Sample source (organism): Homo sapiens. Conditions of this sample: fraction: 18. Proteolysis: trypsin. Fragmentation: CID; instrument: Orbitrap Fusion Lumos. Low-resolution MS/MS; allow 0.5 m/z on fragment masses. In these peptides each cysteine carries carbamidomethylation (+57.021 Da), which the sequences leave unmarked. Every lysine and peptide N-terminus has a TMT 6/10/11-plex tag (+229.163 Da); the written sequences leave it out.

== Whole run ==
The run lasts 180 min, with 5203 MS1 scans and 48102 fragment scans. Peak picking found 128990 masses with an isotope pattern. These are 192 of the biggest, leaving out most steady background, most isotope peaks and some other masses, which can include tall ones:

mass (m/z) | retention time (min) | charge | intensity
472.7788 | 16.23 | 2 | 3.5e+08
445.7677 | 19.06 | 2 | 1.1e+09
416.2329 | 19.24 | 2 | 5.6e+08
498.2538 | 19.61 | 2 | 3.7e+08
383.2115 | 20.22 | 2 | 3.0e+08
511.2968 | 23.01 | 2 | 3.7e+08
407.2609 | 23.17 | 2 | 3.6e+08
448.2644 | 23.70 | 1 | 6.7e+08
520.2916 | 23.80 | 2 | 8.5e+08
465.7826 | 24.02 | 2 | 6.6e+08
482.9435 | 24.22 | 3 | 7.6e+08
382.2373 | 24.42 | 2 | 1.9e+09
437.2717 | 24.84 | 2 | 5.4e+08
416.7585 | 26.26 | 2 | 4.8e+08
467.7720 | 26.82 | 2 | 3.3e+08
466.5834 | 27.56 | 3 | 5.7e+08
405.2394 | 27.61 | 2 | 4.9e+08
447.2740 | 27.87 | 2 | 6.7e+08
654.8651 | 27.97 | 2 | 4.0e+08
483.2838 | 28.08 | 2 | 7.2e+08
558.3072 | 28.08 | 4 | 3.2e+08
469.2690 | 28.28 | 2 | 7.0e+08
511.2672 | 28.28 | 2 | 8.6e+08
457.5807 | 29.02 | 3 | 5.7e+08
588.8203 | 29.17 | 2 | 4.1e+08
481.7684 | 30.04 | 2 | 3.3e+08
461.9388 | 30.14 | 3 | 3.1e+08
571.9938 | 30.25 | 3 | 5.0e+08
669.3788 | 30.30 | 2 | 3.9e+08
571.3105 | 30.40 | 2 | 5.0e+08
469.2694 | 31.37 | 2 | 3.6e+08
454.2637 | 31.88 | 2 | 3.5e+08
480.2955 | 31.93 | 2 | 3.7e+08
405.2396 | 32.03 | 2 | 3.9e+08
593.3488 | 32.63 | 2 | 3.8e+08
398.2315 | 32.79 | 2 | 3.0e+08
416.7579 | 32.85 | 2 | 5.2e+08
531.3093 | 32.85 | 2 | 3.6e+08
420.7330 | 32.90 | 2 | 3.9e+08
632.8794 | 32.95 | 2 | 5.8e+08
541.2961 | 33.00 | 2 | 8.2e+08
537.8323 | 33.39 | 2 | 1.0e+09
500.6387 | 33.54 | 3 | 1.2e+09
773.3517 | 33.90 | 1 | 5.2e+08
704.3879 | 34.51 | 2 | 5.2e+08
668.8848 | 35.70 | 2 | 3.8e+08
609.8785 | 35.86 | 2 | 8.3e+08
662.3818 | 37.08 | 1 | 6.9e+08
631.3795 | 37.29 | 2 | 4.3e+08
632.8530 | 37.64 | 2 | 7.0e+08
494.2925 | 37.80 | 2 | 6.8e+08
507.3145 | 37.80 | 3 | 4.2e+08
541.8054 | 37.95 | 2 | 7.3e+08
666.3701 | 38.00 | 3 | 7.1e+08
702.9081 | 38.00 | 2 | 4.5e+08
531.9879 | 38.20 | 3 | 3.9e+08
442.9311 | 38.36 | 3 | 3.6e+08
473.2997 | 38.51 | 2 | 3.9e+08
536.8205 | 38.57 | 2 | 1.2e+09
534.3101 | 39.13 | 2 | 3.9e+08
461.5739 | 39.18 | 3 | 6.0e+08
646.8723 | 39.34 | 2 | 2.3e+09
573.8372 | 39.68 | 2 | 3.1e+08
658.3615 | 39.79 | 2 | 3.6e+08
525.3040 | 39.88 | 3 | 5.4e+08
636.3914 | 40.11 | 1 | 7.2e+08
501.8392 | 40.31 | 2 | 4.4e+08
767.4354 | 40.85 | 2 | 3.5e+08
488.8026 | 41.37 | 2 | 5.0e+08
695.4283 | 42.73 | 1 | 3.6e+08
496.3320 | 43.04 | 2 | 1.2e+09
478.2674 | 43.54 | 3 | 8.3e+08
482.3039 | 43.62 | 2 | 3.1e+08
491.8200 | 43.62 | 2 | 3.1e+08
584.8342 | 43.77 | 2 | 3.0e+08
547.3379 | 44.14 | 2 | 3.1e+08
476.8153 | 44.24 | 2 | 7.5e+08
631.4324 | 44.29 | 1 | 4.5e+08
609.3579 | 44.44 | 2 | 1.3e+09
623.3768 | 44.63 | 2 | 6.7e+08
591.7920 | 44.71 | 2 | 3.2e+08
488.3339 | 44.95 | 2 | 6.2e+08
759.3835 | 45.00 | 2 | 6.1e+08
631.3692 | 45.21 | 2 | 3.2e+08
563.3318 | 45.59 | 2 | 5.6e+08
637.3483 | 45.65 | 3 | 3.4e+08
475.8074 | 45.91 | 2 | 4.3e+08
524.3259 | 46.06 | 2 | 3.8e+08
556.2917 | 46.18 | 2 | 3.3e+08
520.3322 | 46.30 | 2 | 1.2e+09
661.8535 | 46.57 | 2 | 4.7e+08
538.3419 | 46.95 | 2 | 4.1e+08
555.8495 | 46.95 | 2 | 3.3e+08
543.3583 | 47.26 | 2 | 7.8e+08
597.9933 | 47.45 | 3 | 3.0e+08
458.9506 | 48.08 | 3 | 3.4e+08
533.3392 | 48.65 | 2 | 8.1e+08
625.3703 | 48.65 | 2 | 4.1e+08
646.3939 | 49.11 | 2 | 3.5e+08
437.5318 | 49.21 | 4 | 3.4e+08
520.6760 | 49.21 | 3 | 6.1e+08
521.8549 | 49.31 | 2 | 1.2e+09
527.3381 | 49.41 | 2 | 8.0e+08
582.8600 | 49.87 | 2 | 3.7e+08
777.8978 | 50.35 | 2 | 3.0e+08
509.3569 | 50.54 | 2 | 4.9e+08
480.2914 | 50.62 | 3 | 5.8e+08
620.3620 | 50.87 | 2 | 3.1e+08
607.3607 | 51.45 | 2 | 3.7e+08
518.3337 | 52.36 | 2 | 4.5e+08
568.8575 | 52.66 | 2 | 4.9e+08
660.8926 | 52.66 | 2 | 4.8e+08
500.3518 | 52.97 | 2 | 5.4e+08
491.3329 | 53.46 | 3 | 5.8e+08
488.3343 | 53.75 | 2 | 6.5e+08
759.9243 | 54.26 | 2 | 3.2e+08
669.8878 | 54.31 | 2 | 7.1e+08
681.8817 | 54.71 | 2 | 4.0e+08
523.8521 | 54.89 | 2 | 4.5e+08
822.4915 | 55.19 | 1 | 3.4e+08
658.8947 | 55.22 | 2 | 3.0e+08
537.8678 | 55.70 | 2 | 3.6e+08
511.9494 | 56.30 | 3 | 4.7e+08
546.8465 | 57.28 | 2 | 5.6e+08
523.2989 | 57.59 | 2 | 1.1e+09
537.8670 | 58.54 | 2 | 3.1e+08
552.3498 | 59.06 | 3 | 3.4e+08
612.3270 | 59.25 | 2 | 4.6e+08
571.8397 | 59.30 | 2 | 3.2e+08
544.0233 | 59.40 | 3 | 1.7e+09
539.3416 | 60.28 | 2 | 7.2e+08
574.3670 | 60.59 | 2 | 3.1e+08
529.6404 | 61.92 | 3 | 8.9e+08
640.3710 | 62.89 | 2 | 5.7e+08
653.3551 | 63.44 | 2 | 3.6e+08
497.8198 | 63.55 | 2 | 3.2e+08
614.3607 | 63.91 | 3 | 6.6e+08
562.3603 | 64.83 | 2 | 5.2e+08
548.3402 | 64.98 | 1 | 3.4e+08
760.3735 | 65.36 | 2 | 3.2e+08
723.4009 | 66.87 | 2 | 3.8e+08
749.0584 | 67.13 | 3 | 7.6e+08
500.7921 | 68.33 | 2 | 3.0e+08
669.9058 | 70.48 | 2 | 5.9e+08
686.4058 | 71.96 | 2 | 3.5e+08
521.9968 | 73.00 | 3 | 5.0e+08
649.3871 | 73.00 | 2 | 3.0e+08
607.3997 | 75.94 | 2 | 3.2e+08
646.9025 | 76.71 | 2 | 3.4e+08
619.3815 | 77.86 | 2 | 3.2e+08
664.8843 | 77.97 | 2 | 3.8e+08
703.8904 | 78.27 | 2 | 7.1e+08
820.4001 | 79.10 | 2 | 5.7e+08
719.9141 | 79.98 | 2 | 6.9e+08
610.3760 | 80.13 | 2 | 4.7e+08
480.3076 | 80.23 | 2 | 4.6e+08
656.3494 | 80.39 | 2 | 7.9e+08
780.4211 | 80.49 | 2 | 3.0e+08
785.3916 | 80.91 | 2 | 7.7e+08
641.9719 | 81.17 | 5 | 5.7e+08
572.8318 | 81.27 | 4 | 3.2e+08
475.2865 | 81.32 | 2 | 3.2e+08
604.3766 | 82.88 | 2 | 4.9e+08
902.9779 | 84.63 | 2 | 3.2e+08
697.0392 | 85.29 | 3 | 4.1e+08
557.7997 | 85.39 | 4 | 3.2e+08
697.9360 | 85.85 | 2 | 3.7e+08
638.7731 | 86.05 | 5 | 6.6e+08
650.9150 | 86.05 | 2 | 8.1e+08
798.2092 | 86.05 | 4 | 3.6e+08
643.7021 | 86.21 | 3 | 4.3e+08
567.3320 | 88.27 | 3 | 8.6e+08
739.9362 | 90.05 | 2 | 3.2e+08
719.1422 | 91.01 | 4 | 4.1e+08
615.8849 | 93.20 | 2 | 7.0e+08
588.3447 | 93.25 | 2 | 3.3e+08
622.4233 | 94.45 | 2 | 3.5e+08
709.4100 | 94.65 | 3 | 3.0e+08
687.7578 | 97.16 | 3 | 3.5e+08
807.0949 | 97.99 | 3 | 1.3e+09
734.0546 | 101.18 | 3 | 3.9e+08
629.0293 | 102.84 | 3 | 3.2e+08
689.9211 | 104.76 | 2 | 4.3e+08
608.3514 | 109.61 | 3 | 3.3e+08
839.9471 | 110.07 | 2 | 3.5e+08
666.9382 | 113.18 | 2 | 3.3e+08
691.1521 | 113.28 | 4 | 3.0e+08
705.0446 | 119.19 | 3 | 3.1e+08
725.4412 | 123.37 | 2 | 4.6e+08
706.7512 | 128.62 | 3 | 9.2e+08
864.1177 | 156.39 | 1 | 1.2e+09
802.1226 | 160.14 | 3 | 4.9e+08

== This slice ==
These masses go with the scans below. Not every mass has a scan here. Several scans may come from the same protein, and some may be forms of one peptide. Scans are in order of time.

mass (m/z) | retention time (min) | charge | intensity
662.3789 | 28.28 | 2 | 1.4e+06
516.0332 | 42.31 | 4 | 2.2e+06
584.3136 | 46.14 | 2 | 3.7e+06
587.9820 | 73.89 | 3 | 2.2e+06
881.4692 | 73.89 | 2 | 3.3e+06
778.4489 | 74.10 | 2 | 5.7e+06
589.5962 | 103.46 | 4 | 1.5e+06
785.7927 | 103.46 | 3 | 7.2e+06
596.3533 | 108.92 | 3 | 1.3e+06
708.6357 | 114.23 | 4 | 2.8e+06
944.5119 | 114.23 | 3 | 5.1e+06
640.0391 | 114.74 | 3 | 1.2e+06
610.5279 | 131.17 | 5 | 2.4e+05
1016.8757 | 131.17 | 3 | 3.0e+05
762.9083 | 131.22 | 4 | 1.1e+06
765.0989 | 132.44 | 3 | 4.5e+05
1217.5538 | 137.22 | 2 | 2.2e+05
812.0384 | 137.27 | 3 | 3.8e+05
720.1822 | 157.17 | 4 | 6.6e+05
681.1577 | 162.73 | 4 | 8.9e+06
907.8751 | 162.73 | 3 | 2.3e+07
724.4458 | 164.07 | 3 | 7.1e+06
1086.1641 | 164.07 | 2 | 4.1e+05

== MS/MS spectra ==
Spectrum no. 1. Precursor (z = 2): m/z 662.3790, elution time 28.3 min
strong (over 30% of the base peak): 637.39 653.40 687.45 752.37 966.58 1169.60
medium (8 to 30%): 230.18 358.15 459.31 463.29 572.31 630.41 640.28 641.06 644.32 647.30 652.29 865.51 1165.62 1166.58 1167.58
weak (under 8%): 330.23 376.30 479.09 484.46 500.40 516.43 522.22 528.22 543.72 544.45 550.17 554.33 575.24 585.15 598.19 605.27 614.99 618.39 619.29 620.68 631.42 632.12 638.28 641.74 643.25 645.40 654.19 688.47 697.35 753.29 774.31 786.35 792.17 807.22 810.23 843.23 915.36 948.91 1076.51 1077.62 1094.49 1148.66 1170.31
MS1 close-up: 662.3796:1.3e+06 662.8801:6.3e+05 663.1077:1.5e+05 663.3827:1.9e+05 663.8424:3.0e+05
Interpreted peaks: 376.30 = y1, 463.29 = y2, 637.39 = y4, 752.37 = y5, 865.51 = y6, 966.58 = y7, 358.15 = b1, 459.31 = b2, 572.31 = b3, 687.45 = b4, 774.31 = b5, 619.29 = y4-H2O, 554.33 = b3-H2O, 330.23 = a1, 544.45 = a3, 653.40 = p-H2O++, 638.28 = y4 13C, 688.47 = b4 13C, 753.29 = y5 13C
Top candidate: QTIDSSSK (0.99)

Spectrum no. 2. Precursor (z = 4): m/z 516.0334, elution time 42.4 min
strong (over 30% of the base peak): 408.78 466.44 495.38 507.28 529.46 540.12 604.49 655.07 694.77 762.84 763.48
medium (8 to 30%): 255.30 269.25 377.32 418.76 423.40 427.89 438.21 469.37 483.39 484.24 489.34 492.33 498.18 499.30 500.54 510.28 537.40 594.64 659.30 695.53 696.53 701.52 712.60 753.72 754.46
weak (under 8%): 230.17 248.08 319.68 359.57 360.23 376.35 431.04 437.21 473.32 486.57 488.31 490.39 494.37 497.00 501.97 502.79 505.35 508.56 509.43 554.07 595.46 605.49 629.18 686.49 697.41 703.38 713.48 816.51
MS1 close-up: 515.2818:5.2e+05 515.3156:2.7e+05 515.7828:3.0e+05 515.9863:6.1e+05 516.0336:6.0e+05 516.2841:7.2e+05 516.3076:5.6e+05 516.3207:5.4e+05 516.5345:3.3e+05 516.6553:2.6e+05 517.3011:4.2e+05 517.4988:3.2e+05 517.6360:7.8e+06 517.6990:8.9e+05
Interpreted peaks: 466.44 = y6++, 540.12 = y7++, 604.49 = y8++, 655.07 = y9++, 712.60 = y10++, 762.84 = y11++, 438.21 = b2, 537.40 = b3, 269.25 = b3++, 377.32 = b5++, 427.89 = b6++, 492.33 = b7++, 483.39 = b7-H2O++
Top candidate: HAVTDTEFVNEGKR (0.99)

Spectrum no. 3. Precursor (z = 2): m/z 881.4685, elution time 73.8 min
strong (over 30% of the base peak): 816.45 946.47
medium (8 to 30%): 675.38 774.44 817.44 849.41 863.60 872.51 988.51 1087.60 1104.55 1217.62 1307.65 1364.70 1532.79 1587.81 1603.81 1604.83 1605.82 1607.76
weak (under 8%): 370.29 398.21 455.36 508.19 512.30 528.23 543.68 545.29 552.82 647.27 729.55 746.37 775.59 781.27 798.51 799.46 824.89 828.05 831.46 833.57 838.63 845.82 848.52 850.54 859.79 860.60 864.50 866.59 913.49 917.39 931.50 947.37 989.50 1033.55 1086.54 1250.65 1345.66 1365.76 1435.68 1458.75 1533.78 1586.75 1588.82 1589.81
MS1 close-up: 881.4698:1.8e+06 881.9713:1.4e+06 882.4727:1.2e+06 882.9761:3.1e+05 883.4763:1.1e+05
Interpreted peaks: 545.29 = y4, 729.55 = y6, 816.45 = y7, 931.50 = y8, 988.51 = y9, 1087.60 = y10, 1250.65 = y11, 1307.65 = y12, 1364.70 = y13, 1435.68 = y14, 398.21 = b2, 455.36 = b3, 512.30 = b4, 675.38 = b5, 774.44 = b6, 831.46 = b7, 946.47 = b8, 1033.55 = b9, 1104.55 = b10, 1217.62 = b11, 1345.66 = b12, 1458.75 = b13, 1587.81 = b14, 528.23 = y4-NH3, 798.51 = y7-H2O, 799.46 = y7-NH3, 913.49 = y8-H2O, 1086.54 = b10-H2O, 370.29 = a2, 872.51 = p-H2O++, 775.59 = b6 13C, 817.44 = y7 13C, 947.37 = b8 13C, 989.50 = y9 13C, 1365.76 = y13 13C, 1588.82 = b14 13C
Top candidate: PAGGYVGDSALQLER (0.99)

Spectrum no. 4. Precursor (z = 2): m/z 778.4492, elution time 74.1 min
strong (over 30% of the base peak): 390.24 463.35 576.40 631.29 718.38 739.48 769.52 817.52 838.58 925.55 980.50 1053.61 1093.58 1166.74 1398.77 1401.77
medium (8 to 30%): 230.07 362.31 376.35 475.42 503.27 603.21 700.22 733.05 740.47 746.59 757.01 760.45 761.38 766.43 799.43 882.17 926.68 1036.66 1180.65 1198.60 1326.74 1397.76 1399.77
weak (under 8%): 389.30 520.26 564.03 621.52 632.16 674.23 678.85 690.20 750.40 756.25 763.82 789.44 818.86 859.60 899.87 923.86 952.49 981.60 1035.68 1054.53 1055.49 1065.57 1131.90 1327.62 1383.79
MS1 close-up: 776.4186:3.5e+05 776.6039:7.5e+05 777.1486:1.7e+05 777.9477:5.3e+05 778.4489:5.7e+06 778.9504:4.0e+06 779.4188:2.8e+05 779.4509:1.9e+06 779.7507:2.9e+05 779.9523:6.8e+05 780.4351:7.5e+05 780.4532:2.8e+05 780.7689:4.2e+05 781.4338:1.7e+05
Interpreted peaks: 376.35 = y1, 463.35 = y2, 576.40 = y3, 739.48 = y4, 838.58 = y5, 925.55 = y6, 1053.61 = y7, 1166.74 = y8, 390.24 = b1, 503.27 = b2, 631.29 = b3, 718.38 = b4, 817.52 = b5, 980.50 = b6, 1093.58 = b7, 1180.65 = b8, 1035.68 = y7-H2O, 1036.66 = y7-NH3, 799.43 = b5-H2O, 362.31 = a1, 475.42 = a2, 789.44 = a5, 952.49 = a6, 1065.57 = a7, 769.52 = p-H2O++, 632.16 = b3 13C, 740.47 = y4 13C, 926.68 = y6 13C, 981.60 = b6 13C, 1054.53 = y7 13C
Top candidate: CIQSVYISK (0.99)

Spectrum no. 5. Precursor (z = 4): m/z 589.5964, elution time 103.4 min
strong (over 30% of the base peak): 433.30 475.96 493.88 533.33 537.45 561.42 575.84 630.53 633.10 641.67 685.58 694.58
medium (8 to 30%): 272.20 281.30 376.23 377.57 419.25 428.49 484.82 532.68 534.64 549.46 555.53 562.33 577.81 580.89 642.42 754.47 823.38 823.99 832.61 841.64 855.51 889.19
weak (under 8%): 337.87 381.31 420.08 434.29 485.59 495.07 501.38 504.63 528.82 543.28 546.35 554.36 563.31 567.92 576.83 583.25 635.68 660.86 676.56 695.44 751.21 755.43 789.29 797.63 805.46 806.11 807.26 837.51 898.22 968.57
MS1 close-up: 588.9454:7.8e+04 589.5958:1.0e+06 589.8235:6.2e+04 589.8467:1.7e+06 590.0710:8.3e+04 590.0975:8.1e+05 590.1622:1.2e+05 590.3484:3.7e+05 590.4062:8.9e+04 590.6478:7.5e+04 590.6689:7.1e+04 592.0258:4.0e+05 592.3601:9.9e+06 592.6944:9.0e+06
Interpreted peaks: 376.23 = y1, 433.30 = y2, 561.42 = y3, 281.30 = y3++, 337.87 = y4++, 381.31 = y5++, 493.88 = y7++, 537.45 = y8++, 630.53 = y10++, 694.58 = y11++, 754.47 = b6, 855.51 = b7, 641.67 = b11++, 685.58 = b12++, 841.64 = b15++, 577.81 = y9-H2O++, 837.51 = b7-H2O, 633.10 = b11-H2O++, 832.61 = b15-H2O++, 889.19 = b16-H2O++, 484.82 = b8++ or y7-H2O++, 434.29 = y2 13C, 562.33 = y3 13C, 755.43 = b6 13C
Top candidate: SVPAGLTLQSVSPQSLQGK (0.99)

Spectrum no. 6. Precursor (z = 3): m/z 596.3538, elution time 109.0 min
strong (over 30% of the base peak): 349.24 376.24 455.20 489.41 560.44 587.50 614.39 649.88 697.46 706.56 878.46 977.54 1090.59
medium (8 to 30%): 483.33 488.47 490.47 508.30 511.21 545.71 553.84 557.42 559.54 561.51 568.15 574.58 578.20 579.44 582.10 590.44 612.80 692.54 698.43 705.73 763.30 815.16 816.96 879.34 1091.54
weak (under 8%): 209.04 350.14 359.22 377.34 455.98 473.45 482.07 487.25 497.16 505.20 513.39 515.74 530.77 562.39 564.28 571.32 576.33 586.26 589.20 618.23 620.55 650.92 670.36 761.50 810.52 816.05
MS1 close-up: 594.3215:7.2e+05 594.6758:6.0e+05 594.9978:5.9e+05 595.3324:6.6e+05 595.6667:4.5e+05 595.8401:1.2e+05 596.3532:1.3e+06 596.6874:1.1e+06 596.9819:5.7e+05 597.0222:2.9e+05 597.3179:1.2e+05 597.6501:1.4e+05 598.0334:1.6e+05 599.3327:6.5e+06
Interpreted peaks: 376.24 = y1, 489.41 = y2, 560.44 = y3, 697.46 = y4, 349.24 = y4++, 810.52 = y5, 455.20 = y6++, 487.25 = b2, 763.30 = b4, 878.46 = b5, 977.54 = b6, 1090.59 = b7, 545.71 = b7++, 614.39 = b8++, 649.88 = b9++, 706.56 = b10++, 590.44 = p-H2O+++, 377.34 = y1 13C, 490.47 = y2 13C, 561.51 = y3 13C, 698.43 = y4 13C, 879.34 = b5 13C, 1091.54 = b7 13C
Top candidate: EQYLDVLHALK (0.99)

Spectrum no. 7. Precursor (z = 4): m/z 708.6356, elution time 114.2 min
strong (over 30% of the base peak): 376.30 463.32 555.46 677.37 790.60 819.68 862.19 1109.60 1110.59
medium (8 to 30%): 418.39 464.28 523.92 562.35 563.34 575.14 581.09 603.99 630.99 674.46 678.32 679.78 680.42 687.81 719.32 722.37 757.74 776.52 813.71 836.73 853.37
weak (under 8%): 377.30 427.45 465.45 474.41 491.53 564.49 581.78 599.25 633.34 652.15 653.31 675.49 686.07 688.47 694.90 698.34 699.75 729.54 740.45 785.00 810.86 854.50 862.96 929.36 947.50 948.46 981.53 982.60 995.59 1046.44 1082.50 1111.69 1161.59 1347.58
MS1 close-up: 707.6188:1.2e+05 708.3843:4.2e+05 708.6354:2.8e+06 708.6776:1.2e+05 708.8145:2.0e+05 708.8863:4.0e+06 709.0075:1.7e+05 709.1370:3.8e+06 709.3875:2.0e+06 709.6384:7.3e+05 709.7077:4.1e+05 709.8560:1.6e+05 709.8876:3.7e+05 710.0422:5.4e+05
Interpreted peaks: 376.30 = y1, 463.32 = y2, 562.35 = y3, 677.37 = y4, 776.52 = y5, 581.09 = y9++, 729.54 = y12++, 813.71 = y14++, 862.19 = y15++, 740.45 = b4, 981.53 = b6, 1109.60 = b7, 555.46 = b7++, 603.99 = b8++, 836.73 = b13++, 722.37 = b4-H2O, 377.30 = y1 13C, 464.28 = y2 13C, 678.32 = y4 13C, 1110.59 = b7 13C
Top candidate: YFISLQQPPAPAEPESAVDVSK (0.99)

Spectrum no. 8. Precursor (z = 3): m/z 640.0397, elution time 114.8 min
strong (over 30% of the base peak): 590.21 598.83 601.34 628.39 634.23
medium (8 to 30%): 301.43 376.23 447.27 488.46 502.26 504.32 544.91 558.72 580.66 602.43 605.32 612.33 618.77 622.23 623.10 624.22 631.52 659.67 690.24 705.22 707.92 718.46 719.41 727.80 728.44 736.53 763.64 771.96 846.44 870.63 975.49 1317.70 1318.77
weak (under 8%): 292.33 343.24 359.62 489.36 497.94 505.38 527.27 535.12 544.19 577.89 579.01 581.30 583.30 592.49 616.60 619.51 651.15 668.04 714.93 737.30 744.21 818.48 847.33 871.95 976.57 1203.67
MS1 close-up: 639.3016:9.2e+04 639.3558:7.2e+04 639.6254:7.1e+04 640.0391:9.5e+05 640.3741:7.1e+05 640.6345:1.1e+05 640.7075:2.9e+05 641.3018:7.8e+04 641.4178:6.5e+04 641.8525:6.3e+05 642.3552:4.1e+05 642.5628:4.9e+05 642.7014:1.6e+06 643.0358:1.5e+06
Interpreted peaks: 376.23 = y1, 447.27 = y2, 504.32 = y3, 601.34 = y4, 301.43 = y4++, 343.24 = b1, 605.32 = b3, 718.46 = b4, 846.44 = b5, 975.49 = b6, 488.46 = b6++, 544.91 = b7++, 1203.67 = b8, 1317.70 = b9, 659.67 = b9++, 707.92 = b10++, 736.53 = b11++, 771.96 = b12++, 583.30 = y4-H2O, 818.48 = a5, 634.23 = p-H2O+++, 505.38 = y3 13C, 719.41 = b4 13C, 847.33 = b5 13C, 976.57 = b6 13C
Top candidate: IYVLQELDNPGAK (0.99)

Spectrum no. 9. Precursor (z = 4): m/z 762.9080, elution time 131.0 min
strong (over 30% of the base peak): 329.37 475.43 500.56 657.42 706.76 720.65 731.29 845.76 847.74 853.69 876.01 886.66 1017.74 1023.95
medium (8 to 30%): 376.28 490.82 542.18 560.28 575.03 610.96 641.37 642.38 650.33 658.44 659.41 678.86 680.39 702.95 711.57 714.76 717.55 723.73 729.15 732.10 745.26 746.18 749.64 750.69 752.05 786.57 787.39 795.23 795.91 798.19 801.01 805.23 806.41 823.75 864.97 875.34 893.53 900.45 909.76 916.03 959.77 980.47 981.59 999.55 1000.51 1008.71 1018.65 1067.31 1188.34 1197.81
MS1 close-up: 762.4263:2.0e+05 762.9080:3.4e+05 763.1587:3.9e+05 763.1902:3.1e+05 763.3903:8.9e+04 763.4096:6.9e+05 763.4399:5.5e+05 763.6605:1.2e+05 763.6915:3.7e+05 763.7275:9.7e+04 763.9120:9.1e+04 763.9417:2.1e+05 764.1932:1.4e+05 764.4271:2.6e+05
Interpreted peaks: 376.28 = y1, 560.28 = y3, 657.42 = y4, 329.37 = y4++, 786.57 = y5, 680.39 = y10++, 893.53 = b7, 980.47 = b8, 702.95 = b13++, 795.23 = b15++, 845.76 = b16++, 641.37 = b5-H2O, 642.38 = b5-H2O 13C, 658.44 = y4 13C, 787.39 = y5 13C
Top candidate: GAMVASFSPAAGQLATPESFIEPPSK (0.90)

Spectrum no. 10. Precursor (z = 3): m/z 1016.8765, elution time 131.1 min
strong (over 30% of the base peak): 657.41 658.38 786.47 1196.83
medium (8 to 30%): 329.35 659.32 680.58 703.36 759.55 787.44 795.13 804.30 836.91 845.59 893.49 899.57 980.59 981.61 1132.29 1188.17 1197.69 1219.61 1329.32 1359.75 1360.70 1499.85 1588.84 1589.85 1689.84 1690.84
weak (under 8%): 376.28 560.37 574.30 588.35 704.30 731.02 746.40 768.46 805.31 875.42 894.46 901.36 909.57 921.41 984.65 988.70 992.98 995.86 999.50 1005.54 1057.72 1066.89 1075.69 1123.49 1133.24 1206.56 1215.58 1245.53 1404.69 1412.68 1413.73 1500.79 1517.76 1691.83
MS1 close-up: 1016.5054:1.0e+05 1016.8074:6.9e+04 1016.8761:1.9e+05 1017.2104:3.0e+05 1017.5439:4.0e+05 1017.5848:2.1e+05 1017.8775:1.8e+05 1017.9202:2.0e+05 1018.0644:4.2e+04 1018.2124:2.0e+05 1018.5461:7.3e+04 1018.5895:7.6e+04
The same neutral mass as scan 9, at another charge and at about the same time. Recurring here: that scan's b15++, b16++, y1, y3, y4, y4++, y5 and y10++.
Interpreted peaks: 376.28 = y1, 560.37 = y3, 657.41 = y4, 329.35 = y4++, 786.47 = y5, 899.57 = y6, 1359.75 = y10, 680.58 = y10++, 731.02 = y11++, 588.35 = b4, 746.40 = b6, 893.49 = b7, 980.59 = b8, 1219.61 = b11, 1404.69 = b13, 703.36 = b13++, 1517.76 = b14, 759.55 = b14++, 1588.84 = b15, 795.13 = b15++, 1689.84 = b16, 845.59 = b16++, 1075.69 = b20++, 1132.29 = b21++, 1196.83 = b22++, 768.46 = y5-H2O, 875.42 = b7-H2O, 1499.85 = b14-H2O, 992.98 = b19-H2O++, 836.91 = b16-H2O++ or b16-NH3++, 658.38 = y4 13C, 787.44 = y5 13C, 894.46 = b7 13C, 981.61 = b8 13C, 1360.70 = y10 13C, 1589.85 = b15 13C, 1690.84 = b16 13C
Top candidate: GAMVASFSPAAGQLATPESFIEPPSK (0.99)

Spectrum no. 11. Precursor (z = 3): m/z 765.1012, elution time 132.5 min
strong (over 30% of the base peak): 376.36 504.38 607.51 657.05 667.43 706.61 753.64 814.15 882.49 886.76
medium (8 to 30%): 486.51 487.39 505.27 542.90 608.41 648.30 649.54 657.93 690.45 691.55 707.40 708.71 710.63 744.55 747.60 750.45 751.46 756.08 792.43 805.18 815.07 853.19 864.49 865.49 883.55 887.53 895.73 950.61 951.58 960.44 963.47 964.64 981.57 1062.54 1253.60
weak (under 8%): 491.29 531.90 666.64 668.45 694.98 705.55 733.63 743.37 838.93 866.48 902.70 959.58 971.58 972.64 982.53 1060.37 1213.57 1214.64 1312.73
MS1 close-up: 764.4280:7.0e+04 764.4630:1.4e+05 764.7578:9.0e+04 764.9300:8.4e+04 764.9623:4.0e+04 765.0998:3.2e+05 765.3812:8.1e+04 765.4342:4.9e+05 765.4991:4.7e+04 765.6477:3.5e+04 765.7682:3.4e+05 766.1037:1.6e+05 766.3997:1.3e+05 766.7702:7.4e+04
Interpreted peaks: 376.36 = y1, 504.38 = y2, 667.43 = y3, 882.49 = y5, 981.57 = y6, 491.29 = y6++, 753.64 = y11++, 690.45 = b4, 971.58 = b7, 542.90 = b8++, 1213.57 = b9, 607.51 = b9++, 1312.73 = b10, 657.05 = b10++, 706.61 = b11++, 814.15 = b13++, 895.73 = b14++, 959.58 = b15++, 750.45 = y4-H2O, 751.46 = y4-NH3, 864.49 = y5-H2O, 964.64 = y6-NH3, 805.18 = b13-H2O++, 886.76 = b14-H2O++, 950.61 = b15-H2O++, 505.27 = y2 13C, 668.45 = y3 13C, 883.55 = y5 13C, 982.53 = y6 13C
Top candidate: TEVMPLALEVVNTYQK (0.99)

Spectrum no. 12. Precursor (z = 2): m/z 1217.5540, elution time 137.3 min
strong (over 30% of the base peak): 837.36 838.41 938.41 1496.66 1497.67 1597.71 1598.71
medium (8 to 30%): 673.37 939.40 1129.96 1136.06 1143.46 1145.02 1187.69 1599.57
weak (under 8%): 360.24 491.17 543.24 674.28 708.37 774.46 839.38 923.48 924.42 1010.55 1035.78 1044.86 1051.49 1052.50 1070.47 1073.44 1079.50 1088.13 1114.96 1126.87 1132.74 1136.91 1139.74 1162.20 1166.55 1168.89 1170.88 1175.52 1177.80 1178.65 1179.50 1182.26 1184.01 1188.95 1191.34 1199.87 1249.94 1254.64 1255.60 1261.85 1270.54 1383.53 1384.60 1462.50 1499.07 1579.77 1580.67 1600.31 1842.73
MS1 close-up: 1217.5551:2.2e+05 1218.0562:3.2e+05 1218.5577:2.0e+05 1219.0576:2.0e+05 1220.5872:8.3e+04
Interpreted peaks: 837.36 = y7, 938.41 = y8, 1051.49 = y9, 708.37 = b4, 923.48 = b6, 1010.55 = b7, 1254.64 = b9, 1383.53 = b10, 1496.66 = b11, 1597.71 = b12, 1579.77 = b12-H2O, 838.41 = y7 13C, 924.42 = b6 13C, 939.40 = y8 13C, 1052.50 = y9 13C
Top candidate: AMFESQSEDELTPFDMSIQ (0.90)

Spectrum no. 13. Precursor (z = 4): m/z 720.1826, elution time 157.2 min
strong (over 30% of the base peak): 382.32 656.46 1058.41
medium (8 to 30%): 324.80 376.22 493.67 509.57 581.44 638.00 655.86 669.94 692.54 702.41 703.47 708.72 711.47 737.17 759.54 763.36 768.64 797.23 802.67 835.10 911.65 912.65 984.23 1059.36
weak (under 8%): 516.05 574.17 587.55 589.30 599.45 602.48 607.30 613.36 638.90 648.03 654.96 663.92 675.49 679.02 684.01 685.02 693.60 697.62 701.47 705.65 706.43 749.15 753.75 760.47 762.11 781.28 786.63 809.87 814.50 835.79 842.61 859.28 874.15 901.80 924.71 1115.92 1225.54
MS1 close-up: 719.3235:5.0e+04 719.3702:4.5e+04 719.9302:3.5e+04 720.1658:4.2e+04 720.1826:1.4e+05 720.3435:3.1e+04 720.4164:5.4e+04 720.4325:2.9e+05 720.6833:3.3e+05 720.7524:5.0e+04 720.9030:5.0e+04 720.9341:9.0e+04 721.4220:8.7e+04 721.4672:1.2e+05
Interpreted peaks: 376.22 = y1, 602.48 = y3, 701.47 = y4, 814.50 = y5, 911.65 = y6, 708.72 = y8++, 737.17 = y9++, 802.67 = y10++, 859.28 = y11++, 924.71 = y12++, 1058.41 = y15++, 1115.92 = y16++, 324.80 = b3++, 763.36 = b4, 382.32 = b4++, 581.44 = b8++, 638.00 = b9++, 984.23 = b13++, 656.46 = b13+++, 759.54 = b16+++, 835.10 = b18+++, 797.23 = b17+++ or b12-NH3++, 912.65 = y6 13C
Top candidate: RFDDPGLMLMGFKPLVLLK (0.99)

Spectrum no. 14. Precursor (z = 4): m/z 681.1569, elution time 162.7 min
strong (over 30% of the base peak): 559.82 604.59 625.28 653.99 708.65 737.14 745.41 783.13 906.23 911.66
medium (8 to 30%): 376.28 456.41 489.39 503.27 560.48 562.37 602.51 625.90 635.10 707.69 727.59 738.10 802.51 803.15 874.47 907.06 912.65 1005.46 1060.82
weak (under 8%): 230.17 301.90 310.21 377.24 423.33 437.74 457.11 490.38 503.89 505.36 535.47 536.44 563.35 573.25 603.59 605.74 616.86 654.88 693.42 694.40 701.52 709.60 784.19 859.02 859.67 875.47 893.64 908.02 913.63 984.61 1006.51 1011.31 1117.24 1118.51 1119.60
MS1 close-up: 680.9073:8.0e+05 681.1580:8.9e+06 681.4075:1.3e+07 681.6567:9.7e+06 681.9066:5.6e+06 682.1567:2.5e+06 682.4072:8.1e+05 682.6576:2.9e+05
Against scan 13, this peptide measures about 156.10 Da lighter. Recurring here: that scan's y1, y3, y4, y6, y8++, y9++, y10++ and y11++. Moved by the same mass, divided by the ion's charge: that scan's b8++ to 503.27 (b7++ here), b9++ to 559.82 (b8++ here), b13++ to 906.23 (b12++ here).
Interpreted peaks: 376.28 = y1, 489.39 = y2, 602.51 = y3, 301.90 = y3++, 701.52 = y4, 911.66 = y6, 456.41 = y6++, 635.10 = y7++, 708.65 = y8++, 737.14 = y9++, 802.51 = y10++, 859.02 = y11++, 874.47 = b6, 1005.46 = b7, 503.27 = b7++, 1118.51 = b8, 559.82 = b8++, 625.28 = b9++, 653.99 = b10++, 727.59 = b11++, 906.23 = b12++, 1011.31 = b14++, 1060.82 = b15++, 1117.24 = b16++, 893.64 = y6-H2O, 490.38 = y2 13C, 603.59 = y3 13C, 875.47 = b6 13C, 912.65 = y6 13C, 1006.51 = b7 13C, 1119.60 = b8 13C
Top candidate: FDDPGLMLMGFKPLVLLK (0.99)

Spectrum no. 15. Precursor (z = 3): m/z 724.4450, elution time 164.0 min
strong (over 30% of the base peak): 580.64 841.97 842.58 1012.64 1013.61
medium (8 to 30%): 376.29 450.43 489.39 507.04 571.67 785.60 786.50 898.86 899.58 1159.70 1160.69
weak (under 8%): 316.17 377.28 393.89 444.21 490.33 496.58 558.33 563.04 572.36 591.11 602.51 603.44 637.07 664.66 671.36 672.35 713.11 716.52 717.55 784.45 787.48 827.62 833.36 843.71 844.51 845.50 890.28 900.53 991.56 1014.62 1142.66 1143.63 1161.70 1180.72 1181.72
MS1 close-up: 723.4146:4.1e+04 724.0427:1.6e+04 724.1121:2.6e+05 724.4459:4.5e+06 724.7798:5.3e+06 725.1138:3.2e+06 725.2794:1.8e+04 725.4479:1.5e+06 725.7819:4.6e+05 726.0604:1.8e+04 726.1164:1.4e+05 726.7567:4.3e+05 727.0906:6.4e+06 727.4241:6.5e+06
Interpreted peaks: 376.29 = y1, 489.39 = y2, 602.51 = y3, 716.52 = y4, 844.51 = y5, 1159.70 = y8, 580.64 = y8++, 637.07 = y9++, 444.21 = b2, 671.36 = b4, 899.58 = b6, 450.43 = b6++, 1012.64 = b7, 507.04 = b7++, 1180.72 = b9, 664.66 = b10++, 785.60 = b12++, 841.97 = b13++, 898.86 = b14++, 1142.66 = y8-NH3, 377.28 = y1 13C, 490.33 = y2 13C, 603.44 = y3 13C, 672.35 = b4 13C, 717.55 = y4 13C, 845.50 = y5 13C, 900.53 = b6 13C, 1013.61 = b7 13C, 1143.63 = y8-NH3 13C, 1160.69 = y8 13C, 1181.72 = b9 13C
Top candidate: ITLNDLIPAFQNLLK (0.99)

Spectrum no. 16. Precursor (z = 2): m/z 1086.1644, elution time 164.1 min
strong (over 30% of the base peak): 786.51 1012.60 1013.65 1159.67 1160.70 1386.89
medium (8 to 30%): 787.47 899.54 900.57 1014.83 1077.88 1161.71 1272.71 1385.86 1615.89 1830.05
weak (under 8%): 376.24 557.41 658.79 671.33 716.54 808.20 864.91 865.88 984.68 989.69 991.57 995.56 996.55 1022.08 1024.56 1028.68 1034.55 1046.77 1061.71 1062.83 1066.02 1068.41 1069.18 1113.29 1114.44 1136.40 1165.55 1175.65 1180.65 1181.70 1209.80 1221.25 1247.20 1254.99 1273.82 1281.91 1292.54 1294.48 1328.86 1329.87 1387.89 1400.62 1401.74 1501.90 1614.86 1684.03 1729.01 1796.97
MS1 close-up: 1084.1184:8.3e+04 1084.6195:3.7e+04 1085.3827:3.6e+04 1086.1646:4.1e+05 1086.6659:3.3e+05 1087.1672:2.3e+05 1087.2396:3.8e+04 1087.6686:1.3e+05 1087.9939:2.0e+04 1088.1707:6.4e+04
The same neutral mass as scan 15, in a different charge state and at about the same time. Shared peaks include scan 15's b4, b6, b7, b9, y1, y4 and y8.
Interpreted peaks: 376.24 = y1, 716.54 = y4, 991.57 = y6, 1159.67 = y8, 1272.71 = y9, 1385.86 = y10, 1614.86 = y12, 808.20 = y12++, 557.41 = b3, 671.33 = b4, 786.51 = b5, 899.54 = b6, 1012.60 = b7, 1180.65 = b9, 995.56 = b7-NH3, 984.68 = a7, 1077.88 = p-NH3++, 787.47 = b5 13C, 1273.82 = y9 13C
Top candidate: ITLNDLIPAFQNLLK (0.99)

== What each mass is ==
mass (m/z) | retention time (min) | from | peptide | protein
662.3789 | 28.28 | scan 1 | QTIDSSSK | CRYBG3
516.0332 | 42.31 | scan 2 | HAVTDTEFVNEGKR | CRYBG3
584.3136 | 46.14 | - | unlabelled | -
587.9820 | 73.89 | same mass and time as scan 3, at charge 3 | PAGGYVGDSALQLER | TUBB6
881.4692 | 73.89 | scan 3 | PAGGYVGDSALQLER | TUBB6
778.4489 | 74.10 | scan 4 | CIQSVYISK | XRCC6
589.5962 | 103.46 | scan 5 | SVPAGLTLQSVSPQSLQGK | PLEKHA5
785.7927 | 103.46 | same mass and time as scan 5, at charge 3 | SVPAGLTLQSVSPQSLQGK | PLEKHA5
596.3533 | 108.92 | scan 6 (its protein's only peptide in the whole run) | EQYLDVLHALK | TBC1D7 (rests on one peptide)
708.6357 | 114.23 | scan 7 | YFISLQQPPAPAEPESAVDVSK | RNF25
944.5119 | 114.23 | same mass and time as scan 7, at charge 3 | YFISLQQPPAPAEPESAVDVSK | RNF25
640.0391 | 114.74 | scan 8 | IYVLQELDNPGAK | XRCC6
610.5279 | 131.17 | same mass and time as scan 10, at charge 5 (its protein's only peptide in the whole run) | GAMVASFSPAAGQLATPESFIEPPSK | DCP1A (rests on one peptide)
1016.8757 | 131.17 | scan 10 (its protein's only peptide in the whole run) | GAMVASFSPAAGQLATPESFIEPPSK | DCP1A (rests on one peptide)
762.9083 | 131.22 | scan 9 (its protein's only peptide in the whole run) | GAMVASFSPAAGQLATPESFIEPPSK | DCP1A (rests on one peptide)
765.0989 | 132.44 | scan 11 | TEVMPLALEVVNTYQK | CRYBG3
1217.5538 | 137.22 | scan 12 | AMFESQSEDELTPFDMSIQ | XRCC6
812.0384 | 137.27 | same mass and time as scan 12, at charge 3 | AMFESQSEDELTPFDMSIQ | XRCC6
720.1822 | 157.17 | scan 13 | RFDDPGLMLMGFKPLVLLK | XRCC6
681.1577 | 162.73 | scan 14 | FDDPGLMLMGFKPLVLLK | XRCC6
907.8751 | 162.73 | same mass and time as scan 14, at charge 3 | FDDPGLMLMGFKPLVLLK | XRCC6
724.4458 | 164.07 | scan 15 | ITLNDLIPAFQNLLK | PPP2R1B
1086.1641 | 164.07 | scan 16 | ITLNDLIPAFQNLLK | PPP2R1B

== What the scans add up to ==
- Scans 1, 2 and 11: 3 peptides of Very large A-kinase anchor protein (CRYBG3, Q68DQ2). These scans cover residues 478-485, 499-512 and 1753-1768 of its 2970 residues.
- Scans 4, 8, 12, 13 and 14: 5 peptides of X-ray repair cross-complementing protein 6 (XRCC6, P12956). These scans cover residues 47-74, 102-114 and 339-357 of its 609 residues.